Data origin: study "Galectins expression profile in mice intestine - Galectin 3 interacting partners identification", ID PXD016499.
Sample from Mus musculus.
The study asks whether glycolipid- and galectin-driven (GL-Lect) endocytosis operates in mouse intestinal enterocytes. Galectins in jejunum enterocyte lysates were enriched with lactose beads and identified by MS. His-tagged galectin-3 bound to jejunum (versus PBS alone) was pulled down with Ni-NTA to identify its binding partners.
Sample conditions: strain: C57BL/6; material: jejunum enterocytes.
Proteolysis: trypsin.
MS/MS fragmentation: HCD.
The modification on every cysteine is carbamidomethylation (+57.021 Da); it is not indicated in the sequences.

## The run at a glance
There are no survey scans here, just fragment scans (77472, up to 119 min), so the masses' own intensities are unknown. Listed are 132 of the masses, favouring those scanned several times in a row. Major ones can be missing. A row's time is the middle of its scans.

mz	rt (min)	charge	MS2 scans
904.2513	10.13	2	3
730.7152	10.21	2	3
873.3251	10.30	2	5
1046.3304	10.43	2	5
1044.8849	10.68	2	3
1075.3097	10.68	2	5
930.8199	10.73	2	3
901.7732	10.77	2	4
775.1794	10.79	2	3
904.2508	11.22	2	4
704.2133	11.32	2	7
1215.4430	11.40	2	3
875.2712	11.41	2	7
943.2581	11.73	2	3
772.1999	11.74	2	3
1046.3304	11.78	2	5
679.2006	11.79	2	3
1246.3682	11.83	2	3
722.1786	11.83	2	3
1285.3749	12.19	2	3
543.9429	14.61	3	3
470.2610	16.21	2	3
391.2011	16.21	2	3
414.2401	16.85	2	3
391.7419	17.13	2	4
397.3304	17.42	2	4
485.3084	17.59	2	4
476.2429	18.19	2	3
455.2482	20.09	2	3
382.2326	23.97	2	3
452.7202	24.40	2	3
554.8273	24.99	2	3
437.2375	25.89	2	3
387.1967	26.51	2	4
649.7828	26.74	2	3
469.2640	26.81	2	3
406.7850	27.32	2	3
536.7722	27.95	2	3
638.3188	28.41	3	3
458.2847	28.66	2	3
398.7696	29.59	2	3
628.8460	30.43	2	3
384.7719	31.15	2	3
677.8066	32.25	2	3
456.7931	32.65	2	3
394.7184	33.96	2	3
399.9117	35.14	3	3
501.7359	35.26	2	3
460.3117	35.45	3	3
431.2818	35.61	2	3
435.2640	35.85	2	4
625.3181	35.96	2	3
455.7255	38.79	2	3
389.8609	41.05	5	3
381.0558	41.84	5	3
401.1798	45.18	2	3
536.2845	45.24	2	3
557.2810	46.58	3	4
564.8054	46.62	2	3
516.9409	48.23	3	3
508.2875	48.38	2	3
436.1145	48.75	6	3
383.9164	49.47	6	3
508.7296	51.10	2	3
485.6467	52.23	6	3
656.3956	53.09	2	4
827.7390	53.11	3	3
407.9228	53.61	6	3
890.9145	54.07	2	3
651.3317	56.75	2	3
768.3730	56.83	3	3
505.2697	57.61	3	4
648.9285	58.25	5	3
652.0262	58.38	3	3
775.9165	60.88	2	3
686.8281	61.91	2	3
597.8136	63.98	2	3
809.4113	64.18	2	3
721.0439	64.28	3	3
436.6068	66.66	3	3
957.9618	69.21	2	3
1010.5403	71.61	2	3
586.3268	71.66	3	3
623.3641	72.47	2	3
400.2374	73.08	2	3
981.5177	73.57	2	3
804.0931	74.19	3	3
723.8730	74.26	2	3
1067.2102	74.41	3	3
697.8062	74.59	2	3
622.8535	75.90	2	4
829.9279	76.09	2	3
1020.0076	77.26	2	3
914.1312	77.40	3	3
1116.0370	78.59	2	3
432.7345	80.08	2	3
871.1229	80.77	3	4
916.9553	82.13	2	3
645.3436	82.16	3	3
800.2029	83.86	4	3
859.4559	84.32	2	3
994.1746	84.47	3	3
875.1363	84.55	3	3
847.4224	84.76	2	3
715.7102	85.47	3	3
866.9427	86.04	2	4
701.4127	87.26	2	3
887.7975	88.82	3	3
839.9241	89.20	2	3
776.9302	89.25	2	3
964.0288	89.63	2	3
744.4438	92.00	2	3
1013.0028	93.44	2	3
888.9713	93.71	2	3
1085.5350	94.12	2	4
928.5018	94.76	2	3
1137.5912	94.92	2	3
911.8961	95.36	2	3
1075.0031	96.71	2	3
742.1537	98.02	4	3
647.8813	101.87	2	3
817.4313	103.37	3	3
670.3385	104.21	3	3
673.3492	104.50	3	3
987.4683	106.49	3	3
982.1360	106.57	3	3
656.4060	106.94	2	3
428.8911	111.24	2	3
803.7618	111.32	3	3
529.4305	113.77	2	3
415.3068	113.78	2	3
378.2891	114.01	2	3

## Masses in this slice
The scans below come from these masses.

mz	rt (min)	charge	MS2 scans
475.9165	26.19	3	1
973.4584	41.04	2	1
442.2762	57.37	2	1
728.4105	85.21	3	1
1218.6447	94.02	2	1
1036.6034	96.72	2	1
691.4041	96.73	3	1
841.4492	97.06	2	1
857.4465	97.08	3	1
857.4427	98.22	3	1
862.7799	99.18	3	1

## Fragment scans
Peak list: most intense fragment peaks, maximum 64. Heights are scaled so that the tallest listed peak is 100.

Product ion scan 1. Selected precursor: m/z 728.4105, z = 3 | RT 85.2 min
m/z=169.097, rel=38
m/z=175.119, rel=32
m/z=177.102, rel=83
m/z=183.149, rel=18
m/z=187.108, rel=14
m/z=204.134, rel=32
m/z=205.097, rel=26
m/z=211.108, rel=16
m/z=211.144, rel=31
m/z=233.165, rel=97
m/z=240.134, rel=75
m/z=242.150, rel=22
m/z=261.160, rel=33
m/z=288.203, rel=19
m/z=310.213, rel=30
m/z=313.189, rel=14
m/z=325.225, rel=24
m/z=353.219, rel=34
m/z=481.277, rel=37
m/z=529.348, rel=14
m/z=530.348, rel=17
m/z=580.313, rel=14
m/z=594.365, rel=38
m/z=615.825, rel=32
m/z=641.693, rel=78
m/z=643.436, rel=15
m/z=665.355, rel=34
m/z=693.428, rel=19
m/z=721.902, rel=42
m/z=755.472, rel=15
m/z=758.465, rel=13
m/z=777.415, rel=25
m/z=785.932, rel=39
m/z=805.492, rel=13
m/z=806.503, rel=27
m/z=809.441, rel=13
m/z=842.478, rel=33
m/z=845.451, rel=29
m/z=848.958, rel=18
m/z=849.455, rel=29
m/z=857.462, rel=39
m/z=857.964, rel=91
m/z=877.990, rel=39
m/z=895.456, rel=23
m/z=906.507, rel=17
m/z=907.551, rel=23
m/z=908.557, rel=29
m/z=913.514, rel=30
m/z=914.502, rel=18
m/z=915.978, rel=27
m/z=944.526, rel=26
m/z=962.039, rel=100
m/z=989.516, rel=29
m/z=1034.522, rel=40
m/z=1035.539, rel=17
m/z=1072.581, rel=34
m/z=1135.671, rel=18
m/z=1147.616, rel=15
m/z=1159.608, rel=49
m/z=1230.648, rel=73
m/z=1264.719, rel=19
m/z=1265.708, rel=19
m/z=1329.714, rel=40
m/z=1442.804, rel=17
Marked peaks: y2 +GK (204.13), y7 (845.45), y8 +V (944.53), y10 +GA (1072.58), y11 +S (1159.61), y11^2 (580.31), y12 +A (1230.65), y12^2 (615.83), y13 +V (1329.71), y13^2 (665.36), y14 +L (1442.80), y14^2 (721.90), y15^2 +Q (785.93), y16^2 +L (842.48), y17^2 +A (877.99), y18^2 +A (913.51), y19^2 +P (962.04), y19^3 (641.69), b2 +IF (261.16), y2-NH3 (187.11), y15-NH3^2 (777.42), a2 (233.17), internal PA (169.10), internal PAA (240.13), internal LQ (242.15), internal ALQ (313.19), internal PAAL (353.22), internal PAALQ (481.28), internal PAALQL (594.37)
Rank 1: IFPAALQLVASGAVQLREDGK
Estimated probability: 0.99

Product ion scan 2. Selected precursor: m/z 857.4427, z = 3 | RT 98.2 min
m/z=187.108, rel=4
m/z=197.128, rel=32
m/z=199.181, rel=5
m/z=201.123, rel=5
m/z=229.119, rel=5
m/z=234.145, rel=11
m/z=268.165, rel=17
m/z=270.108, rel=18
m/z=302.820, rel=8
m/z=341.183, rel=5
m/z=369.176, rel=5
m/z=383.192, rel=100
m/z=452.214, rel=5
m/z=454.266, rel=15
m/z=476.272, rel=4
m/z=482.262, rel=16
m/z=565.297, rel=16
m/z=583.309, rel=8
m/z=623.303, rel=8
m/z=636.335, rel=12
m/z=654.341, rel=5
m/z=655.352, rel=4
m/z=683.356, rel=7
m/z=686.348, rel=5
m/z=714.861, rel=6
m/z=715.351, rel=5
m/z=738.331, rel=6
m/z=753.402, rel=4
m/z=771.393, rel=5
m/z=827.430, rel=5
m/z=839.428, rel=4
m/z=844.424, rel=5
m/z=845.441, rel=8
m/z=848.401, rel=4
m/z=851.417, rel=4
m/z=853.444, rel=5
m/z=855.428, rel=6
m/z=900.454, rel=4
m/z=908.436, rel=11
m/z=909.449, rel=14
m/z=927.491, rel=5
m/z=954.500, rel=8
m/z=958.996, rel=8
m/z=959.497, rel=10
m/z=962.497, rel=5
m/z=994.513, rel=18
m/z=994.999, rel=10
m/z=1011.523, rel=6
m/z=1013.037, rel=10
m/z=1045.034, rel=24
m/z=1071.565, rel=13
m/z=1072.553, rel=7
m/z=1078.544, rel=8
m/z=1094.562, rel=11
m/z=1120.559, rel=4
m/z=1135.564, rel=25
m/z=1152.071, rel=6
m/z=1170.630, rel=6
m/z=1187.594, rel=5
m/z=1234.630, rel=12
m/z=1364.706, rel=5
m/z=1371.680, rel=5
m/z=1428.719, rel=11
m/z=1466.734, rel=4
Marked peaks: y2 +SK (234.15), y4 +EI (476.27), y5 +M[Oxidation] (623.30), y6 +D (738.33), y7 +I (851.42), y8 +G (908.44), y10 +GI (1078.54), y11 +G (1135.56), y12 +V (1234.63), y13 +H (1371.68), y13^2 (686.35), y14 +G (1428.72), y14^2 (714.86), y15^2 +L (771.39), y17^2 +EF (909.45), y18^2 +V (959.00), y19^2 +A (994.51), y20^2 +T (1045.03), y21^2 +V (1094.56), y22^2 +D (1152.07), y23^2 +A (1187.59), b2 +[Delta:H(2)C(2)]-LG (197.13), b3 +A (268.17), b4 +D (383.19), b5 +V (482.26), b6 +T (583.31), b7 +A (654.34), b8 +V (753.40), y11-CH4SO (1071.57), y12-CH4SO (1170.63), y14-CH4SO (1364.71), y17-H2O^2 (900.45), y20-CH4SO^2 (1013.04), b6-H2O (565.30), b7-H2O (636.34), b10-H2O (1011.52), a5 (454.27), internal VT (201.12), internal VE (229.12), y18^2 M+1 (959.50)
Rank 1: [Delta:H(2)C(2)]-LGADVTAVEFLGHVGGIGIDM[Oxidation]EISK
Estimated probability: 0.90

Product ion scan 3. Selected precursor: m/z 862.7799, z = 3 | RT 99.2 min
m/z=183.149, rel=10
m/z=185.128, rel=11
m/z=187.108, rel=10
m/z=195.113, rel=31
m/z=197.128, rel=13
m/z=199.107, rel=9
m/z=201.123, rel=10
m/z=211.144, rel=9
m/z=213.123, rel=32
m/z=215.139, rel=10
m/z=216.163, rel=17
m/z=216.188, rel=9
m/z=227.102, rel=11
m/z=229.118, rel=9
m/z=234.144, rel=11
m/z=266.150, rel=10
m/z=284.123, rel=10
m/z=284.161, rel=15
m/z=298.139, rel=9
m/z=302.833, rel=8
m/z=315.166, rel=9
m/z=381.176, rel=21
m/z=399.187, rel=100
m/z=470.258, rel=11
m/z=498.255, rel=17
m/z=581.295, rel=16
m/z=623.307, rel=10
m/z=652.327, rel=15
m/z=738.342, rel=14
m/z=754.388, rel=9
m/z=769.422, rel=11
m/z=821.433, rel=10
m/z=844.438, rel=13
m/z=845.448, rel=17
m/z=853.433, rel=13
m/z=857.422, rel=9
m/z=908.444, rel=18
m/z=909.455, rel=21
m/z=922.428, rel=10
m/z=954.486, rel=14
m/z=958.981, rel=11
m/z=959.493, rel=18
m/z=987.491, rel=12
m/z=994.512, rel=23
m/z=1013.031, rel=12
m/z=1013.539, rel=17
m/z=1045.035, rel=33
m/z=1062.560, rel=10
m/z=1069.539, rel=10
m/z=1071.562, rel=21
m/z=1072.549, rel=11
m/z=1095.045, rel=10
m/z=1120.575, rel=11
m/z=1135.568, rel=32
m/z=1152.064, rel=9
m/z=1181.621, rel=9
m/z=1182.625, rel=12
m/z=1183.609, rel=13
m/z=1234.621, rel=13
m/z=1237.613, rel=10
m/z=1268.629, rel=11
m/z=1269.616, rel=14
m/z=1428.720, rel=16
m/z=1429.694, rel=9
Compared with scan 2, the neutral mass is about 16.01 Da heavier. Recurring here: that scan's y11, y12, y14, y17^2, y18^2, y19^2, y20^2 and y22^2. Shifted by that mass: scan 2's b8 to 769.42.
Marked peaks: y2 +SK (234.14), y5 +M[Oxidation]EI (623.31), y6 +D (738.34), y8 +GI (908.44), y11 +GGI (1135.57), y12 +V (1234.62), y14 +GH (1428.72), y17^2 +EFL (909.46), y18^2 +V (958.98), y19^2 +A (994.51), y20^2 +T (1045.04), y22^2 +DV (1152.06), b2 +[Acetyl]-LG (213.12), b3 +A (284.16), b4 +D (399.19), b5 +V (498.26), b8 +TAV (769.42), y8-CH4SO (844.44), y11-CH4SO (1071.56), y20-CH4SO^2 (1013.03), b2-H2O (195.11), b3-H2O (266.15), b4-H2O (381.18), b6-H2O (581.30), b7-H2O (652.33), a2 (185.13), a5 (470.26), internal VT (201.12), internal VE (229.12), y20-CH4SO^2 M+1 (1013.54)
Rank 1: [Acetyl]-LGADVTAVEFLGHVGGIGIDM[Oxidation]EISK
Estimated probability: 0.85

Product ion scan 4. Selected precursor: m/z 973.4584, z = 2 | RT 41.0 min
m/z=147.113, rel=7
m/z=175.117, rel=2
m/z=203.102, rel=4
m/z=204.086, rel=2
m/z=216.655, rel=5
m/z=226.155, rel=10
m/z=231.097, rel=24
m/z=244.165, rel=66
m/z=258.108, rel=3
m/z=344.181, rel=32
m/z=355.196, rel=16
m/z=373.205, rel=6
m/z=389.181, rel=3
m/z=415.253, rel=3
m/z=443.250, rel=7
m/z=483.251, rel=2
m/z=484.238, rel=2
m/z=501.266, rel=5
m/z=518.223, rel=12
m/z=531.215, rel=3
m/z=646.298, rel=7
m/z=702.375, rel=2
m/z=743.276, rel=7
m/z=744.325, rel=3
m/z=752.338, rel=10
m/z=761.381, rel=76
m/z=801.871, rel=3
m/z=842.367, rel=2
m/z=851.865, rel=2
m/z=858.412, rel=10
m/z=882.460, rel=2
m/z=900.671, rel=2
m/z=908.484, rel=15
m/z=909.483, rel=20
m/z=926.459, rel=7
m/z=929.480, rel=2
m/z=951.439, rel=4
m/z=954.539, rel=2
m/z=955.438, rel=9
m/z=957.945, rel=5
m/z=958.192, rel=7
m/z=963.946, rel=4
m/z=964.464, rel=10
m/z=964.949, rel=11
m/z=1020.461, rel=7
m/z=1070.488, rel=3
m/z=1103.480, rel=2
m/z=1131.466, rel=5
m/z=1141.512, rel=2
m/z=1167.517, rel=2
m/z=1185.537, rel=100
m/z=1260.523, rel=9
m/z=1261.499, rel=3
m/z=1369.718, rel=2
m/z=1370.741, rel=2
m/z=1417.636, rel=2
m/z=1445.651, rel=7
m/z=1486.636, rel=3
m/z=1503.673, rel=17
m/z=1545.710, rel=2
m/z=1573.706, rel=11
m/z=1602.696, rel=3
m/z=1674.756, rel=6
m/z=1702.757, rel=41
Marked peaks: y1 +K (147.11), y2 +P (244.17), y3 +E (373.21), y4 +Q (501.27), y6 +PY (761.38), y9 +GSD (1020.46), y11^2 +RD (646.30), y13 +PD (1503.67), y13^2 (752.34), y14^2 +V (801.87), y15^2 +I (858.41), b2 +TE (231.10), b3 +I (344.18), b4 +V (443.25), b8 (926.46), b11 +GSD (1185.54), b13 +PY (1445.65), b14 +Q (1573.71), b15 +E (1702.76), y2-H2O (226.16), y3-H2O (355.20), y4-H2O (483.25), y4-NH3 (484.24), y13-NH3 (1486.64), b11-H2O (1167.52), a2 (203.10), a4 (415.25), a14 (1545.71), a15 (1674.76), precursor-NH3^2 (964.95), internal QE (258.11), internal PYQ (389.18), internal PYQE (518.22)
Rank 1: TEIVPDRDGSDPYQEPK
Estimated probability: 0.99

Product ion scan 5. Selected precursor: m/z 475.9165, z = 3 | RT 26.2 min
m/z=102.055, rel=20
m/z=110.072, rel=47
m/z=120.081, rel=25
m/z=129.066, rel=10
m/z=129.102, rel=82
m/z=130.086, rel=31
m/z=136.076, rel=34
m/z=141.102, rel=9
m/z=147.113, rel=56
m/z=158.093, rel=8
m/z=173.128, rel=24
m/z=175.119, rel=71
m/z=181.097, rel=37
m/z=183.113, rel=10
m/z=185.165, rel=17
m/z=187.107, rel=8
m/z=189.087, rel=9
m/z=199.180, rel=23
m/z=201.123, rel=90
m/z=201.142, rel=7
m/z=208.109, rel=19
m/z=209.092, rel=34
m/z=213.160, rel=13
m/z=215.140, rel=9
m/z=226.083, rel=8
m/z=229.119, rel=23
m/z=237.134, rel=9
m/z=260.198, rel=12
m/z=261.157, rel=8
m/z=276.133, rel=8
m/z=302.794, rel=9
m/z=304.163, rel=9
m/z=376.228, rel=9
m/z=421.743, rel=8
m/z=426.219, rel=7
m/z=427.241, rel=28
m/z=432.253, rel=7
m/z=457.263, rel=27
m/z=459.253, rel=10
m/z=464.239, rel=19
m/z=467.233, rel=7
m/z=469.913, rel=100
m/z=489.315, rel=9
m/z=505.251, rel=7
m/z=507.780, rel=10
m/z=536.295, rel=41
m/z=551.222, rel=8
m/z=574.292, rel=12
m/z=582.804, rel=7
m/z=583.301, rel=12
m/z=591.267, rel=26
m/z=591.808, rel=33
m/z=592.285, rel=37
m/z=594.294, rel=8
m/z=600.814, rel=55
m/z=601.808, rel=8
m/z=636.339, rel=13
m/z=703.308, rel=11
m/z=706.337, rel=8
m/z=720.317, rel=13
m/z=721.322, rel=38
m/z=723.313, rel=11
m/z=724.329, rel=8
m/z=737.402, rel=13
Marked peaks: y1 +R (175.12), y6^2 (421.74), y7^2 +A (457.26), y8^2 +T (507.78), y9^2 +G (536.30), y10^2 +E (600.81), y1-NH3 (158.09), y10-H2O^2 (591.81), b2-H2O (208.11), b2-NH3 (209.09), precursor-H2O^3 (469.91), immonium E (102.06), immonium H (110.07), immonium F (120.08)
Rank 1: QPEGTALNHFRR
Estimated probability: 0.99

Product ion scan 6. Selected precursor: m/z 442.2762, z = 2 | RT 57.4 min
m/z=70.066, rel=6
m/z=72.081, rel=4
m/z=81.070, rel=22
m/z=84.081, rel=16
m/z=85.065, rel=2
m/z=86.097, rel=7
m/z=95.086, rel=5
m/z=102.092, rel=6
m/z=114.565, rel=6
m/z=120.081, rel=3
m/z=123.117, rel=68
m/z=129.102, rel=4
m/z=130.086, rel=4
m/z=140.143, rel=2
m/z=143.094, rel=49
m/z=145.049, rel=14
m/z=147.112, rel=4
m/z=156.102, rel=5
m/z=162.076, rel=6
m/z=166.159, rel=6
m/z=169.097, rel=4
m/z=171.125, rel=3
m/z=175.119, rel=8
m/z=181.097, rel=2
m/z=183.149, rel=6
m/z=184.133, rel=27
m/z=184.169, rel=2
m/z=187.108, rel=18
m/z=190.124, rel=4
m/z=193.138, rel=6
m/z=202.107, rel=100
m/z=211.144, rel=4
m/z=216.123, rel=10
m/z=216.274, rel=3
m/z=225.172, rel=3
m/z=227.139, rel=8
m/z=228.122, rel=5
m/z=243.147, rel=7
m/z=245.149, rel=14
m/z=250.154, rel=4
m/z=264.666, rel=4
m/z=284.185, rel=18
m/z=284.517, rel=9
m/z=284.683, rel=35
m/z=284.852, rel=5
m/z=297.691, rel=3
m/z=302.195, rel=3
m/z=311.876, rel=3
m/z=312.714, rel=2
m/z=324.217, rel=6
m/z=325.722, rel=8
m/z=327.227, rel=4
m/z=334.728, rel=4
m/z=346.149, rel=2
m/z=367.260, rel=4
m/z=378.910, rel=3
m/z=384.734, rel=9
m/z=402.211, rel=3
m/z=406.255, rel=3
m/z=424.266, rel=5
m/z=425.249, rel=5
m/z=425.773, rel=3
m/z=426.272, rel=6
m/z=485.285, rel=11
Marked peaks: none made
Rank 1: no reliable match

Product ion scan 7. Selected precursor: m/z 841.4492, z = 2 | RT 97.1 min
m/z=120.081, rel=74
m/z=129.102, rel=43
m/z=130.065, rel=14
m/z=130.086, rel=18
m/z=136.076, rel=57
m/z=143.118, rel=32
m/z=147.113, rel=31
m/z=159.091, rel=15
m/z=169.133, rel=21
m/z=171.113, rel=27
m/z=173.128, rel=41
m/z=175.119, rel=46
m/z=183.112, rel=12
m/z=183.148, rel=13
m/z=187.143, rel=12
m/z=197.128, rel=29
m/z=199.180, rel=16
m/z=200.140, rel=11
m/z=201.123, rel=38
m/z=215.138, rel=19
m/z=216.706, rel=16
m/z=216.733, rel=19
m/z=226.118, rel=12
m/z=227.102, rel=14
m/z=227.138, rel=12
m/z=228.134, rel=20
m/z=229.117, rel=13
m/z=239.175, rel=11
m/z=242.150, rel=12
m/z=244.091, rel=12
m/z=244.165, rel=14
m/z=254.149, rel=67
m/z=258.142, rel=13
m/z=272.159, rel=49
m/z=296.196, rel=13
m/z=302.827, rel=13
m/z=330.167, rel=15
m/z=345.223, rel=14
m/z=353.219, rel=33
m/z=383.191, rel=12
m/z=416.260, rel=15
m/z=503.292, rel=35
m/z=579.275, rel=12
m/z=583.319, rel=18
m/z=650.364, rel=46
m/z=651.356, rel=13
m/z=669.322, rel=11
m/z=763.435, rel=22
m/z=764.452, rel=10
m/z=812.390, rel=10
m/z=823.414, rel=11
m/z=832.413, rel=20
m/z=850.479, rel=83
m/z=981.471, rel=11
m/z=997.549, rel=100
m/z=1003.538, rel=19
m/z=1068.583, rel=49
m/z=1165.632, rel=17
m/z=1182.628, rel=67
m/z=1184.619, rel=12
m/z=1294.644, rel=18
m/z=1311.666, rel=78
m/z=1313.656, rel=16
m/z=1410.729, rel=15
Marked peaks: y1 +R (175.12), y3 +AV (345.22), y4 +A (416.26), y5 +S (503.29), y6 +F (650.36), y7 +L (763.44), y8 +S (850.48), y9 +F (997.55), y10 +A (1068.58), y11 +N (1182.63), y12 +E (1311.67), y13 +V (1410.73), b2 +GI (171.11), b3 +T (272.16), b8 (832.41), y12-NH3 (1294.64), b3-H2O (254.15), b4-H2O (353.22), a2 (143.12), a3 (244.17), internal TV-CO (173.13), internal TV-H2O (183.11), internal IT-CO (187.14), internal IT-H2O (197.13), internal TV (201.12), internal IT (215.14), internal VE (229.12), internal AAV (242.15), internal EN (244.09), internal TVE (330.17), immonium F (120.08)
Rank 1: GITVENAFSLFSAAVR
Estimated probability: 0.99

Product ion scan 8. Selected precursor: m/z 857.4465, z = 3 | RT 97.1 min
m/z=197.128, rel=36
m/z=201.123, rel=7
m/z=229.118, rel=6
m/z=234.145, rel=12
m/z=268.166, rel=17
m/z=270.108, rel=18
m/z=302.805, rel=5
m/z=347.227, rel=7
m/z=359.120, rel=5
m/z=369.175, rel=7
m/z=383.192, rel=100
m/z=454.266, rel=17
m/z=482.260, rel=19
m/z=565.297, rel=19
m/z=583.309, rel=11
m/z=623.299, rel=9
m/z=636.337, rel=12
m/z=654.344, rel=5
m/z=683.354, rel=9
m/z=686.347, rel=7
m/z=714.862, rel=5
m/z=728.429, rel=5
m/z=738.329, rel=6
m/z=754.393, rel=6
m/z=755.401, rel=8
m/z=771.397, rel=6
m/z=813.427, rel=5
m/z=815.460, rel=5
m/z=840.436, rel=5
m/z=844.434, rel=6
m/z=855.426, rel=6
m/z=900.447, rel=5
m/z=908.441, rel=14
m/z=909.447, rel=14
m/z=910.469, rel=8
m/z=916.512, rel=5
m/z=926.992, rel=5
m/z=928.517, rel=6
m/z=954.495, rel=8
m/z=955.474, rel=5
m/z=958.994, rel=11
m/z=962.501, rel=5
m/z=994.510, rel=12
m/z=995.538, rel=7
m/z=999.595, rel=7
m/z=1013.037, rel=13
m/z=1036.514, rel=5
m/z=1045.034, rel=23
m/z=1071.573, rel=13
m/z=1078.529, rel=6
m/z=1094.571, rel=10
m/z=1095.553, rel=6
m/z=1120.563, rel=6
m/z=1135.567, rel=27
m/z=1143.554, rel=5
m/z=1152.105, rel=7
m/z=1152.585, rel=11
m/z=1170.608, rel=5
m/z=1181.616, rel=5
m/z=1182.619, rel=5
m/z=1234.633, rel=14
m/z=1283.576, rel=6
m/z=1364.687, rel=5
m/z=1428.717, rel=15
The same precursor as scan 2. The peaks in common include scan 2's y14, y14^2, y15^2, y17^2, y18^2, y19^2, y20^2 and y21^2.
Marked peaks: y2 +SK (234.15), y3 +I (347.23), y5 +M[Oxidation]E (623.30), y6 +D (738.33), y8 +GI (908.44), y10 +GI (1078.53), y11 +G (1135.57), y12 +V (1234.63), y13^2 +H (686.35), y14 +G (1428.72), y14^2 (714.86), y15^2 +L (771.40), y17^2 +EF (909.45), y18^2 +V (958.99), y19^2 +A (994.51), y20^2 +T (1045.03), y21^2 +V (1094.57), b2 +[Delta:H(2)C(2)]-LG (197.13), b3 +A (268.17), b4 +D (383.19), b5 +V (482.26), b6 +T (583.31), b7 +A (654.34), y11-CH4SO (1071.57), y17-H2O^2 (900.45), y18-CH4SO^2 (926.99), y20-CH4SO^2 (1013.04), y20-NH3^2 (1036.51), y22-NH3^2 (1143.55), b6-H2O (565.30), b7-H2O (636.34), b12-H2O (1181.62), a5 (454.27), internal VT (201.12), internal VE (229.12), b12-H2O M+1 (1182.62)
Rank 1: [Delta:H(2)C(2)]-LGADVTAVEFLGHVGGIGIDM[Oxidation]EISK
Estimated probability: 0.90

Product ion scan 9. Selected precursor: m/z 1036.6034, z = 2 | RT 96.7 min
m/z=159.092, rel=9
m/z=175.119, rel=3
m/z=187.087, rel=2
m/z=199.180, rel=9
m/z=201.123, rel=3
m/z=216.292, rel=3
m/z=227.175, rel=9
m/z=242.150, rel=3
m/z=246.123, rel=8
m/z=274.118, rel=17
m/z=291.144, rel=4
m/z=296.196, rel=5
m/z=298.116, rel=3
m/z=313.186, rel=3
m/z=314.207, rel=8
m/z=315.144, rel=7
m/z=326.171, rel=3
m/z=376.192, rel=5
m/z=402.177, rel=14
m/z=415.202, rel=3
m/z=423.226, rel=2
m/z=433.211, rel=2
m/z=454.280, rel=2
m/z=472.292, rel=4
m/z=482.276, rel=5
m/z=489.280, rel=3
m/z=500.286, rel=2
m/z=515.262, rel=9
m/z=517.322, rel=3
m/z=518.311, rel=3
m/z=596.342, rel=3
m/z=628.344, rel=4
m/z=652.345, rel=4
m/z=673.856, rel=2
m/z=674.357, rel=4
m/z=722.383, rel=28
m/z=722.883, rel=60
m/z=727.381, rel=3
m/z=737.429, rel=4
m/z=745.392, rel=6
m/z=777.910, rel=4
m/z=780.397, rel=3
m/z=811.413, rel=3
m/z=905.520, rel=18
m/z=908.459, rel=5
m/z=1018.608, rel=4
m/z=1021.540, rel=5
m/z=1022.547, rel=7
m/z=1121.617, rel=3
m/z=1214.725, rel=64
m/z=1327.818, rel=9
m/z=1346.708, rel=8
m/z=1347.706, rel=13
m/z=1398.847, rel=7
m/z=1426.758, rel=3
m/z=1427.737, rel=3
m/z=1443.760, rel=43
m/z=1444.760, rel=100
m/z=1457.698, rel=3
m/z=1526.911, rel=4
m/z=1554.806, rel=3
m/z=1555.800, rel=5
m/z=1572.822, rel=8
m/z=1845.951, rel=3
Marked peaks: y1 +R (175.12), y4 +VTP (472.29), y7 +PPA (737.43), y9 +PA (905.52), y10 +L (1018.61), y12 +PV (1214.73), y13 +L (1327.82), y14 +A (1398.85), y15 +Q (1526.91), b4 (433.21), b6 +LQ (674.36), b7 +A (745.39), y4-H2O (454.28), b4-H2O (415.20), b7-H2O (727.38), internal LQA (313.19)
Rank 1: MSTLLQALPVLPAPPAVTPR
Estimated probability: 0.99

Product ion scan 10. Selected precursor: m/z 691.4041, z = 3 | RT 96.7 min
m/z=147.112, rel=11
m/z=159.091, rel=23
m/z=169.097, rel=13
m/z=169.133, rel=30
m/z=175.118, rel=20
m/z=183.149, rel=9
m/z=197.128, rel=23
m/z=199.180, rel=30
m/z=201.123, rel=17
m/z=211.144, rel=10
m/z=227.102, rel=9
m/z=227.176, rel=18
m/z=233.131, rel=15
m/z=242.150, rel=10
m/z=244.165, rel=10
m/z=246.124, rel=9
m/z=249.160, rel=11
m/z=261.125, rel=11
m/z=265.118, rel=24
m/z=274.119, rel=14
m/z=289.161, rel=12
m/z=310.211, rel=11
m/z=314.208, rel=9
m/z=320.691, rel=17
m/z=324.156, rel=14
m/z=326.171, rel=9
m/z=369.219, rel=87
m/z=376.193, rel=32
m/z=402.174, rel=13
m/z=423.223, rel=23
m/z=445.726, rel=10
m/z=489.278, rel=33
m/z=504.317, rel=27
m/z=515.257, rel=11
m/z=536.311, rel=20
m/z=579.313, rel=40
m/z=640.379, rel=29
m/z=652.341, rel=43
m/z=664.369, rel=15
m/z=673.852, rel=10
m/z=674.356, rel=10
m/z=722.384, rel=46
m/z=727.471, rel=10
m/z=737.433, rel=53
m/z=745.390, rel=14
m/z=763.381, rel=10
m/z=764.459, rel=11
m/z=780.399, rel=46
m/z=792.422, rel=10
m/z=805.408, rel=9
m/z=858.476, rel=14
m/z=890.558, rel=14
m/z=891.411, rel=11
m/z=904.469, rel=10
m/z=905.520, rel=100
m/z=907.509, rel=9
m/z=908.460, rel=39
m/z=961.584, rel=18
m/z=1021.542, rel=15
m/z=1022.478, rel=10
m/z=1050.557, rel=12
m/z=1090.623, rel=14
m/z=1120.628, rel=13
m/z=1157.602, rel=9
The same neutral mass as scan 9, in a different charge state and at about the same time. Recurring here: scan 9's b6, b7, y1, y7 and y9.
Marked peaks: y1 +R (175.12), y6 (640.38), y6^2 (320.69), y7 +P (737.43), y7^2 (369.22), y9 +PA (905.52), b6 (674.36), b7 +A (745.39), b8 +L (858.48), internal LPV (310.21)
Rank 1: MSTLLQALPVLPAPPAVTPR
Estimated probability: 0.90
Further peaks fit a co-eluting peptide: IISWQPPEVIQQYLSGGR/3 at m/z 691.04, with b2 (227.18), y3 (289.16), b3 (314.21), y4 (376.19), y5 (489.28), y6 (652.34), y7 (780.40), y8 (908.46), y9 (1021.54), b9 (1050.56)

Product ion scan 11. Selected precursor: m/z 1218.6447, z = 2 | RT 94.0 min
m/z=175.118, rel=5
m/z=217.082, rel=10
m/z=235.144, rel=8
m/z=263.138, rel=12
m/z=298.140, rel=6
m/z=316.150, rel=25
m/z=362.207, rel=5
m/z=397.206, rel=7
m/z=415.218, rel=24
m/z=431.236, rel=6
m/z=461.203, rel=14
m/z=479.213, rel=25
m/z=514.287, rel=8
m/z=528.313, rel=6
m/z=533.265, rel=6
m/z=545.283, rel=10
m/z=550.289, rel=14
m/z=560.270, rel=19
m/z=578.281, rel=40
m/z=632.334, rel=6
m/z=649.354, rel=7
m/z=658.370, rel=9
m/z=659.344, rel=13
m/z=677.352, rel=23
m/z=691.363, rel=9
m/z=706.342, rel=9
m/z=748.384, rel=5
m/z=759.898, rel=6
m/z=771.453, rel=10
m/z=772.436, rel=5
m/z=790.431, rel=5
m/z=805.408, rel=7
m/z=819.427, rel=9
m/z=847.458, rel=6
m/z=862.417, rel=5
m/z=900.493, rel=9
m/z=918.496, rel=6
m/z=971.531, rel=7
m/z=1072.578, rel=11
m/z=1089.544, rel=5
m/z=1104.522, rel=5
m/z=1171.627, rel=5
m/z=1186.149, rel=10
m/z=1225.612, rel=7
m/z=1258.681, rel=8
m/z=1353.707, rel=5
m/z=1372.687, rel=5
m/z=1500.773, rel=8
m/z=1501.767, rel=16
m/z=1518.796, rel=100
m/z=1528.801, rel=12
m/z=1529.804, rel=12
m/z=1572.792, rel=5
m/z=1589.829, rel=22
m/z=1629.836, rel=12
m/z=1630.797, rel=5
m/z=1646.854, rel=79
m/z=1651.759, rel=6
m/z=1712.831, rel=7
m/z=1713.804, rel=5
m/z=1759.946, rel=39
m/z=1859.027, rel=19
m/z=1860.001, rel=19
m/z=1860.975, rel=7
Marked peaks: y3 +HFK (431.24), y4 +N (545.28), y5 +L (658.37), y6 +L (771.45), y7 +E (900.49), y8 +A (971.53), y9 +T (1072.58), y11 +SV (1258.68), y13 +PY (1518.80), y13^2 (759.90), y14 +A (1589.83), y15 +G (1646.85), y16 +I (1759.95), y17 +V (1859.03), b2 +YV (263.14), b4 +SE (479.21), b5 +V (578.28), b6 +V (677.35), b7 +I (790.43), b8 +G (847.46), b9 +A (918.50), y13-H2O (1500.77), y13-NH3 (1501.77), y14-NH3 (1572.79), y15-NH3 (1629.84), b4-H2O (461.20), b5-H2O (560.27), b6-H2O (659.34), a2 (235.14), a5 (550.29), a6 (649.35), internal SE (217.08), internal VSE-H2O (298.14), internal VSE (316.15), internal VSEV (415.22)
Rank 1: YVSEVVIGAPYSVTAELLNHFK
Estimated probability: 0.99

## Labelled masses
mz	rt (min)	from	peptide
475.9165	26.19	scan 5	QPEGTALNHFRR
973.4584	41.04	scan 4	TEIVPDRDGSDPYQEPK
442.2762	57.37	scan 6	unknown
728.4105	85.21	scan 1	IFPAALQLVASGAVQLREDGK
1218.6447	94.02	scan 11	YVSEVVIGAPYSVTAELLNHFK
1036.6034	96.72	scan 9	MSTLLQALPVLPAPPAVTPR
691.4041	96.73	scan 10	MSTLLQALPVLPAPPAVTPR
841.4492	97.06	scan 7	GITVENAFSLFSAAVR
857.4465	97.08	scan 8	[Delta:H(2)C(2)]-LGADVTAVEFLGHVGGIGIDM[Oxidation]EISK
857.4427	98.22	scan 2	[Delta:H(2)C(2)]-LGADVTAVEFLGHVGGIGIDM[Oxidation]EISK
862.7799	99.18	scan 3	[Acetyl]-LGADVTAVEFLGHVGGIGIDM[Oxidation]EISK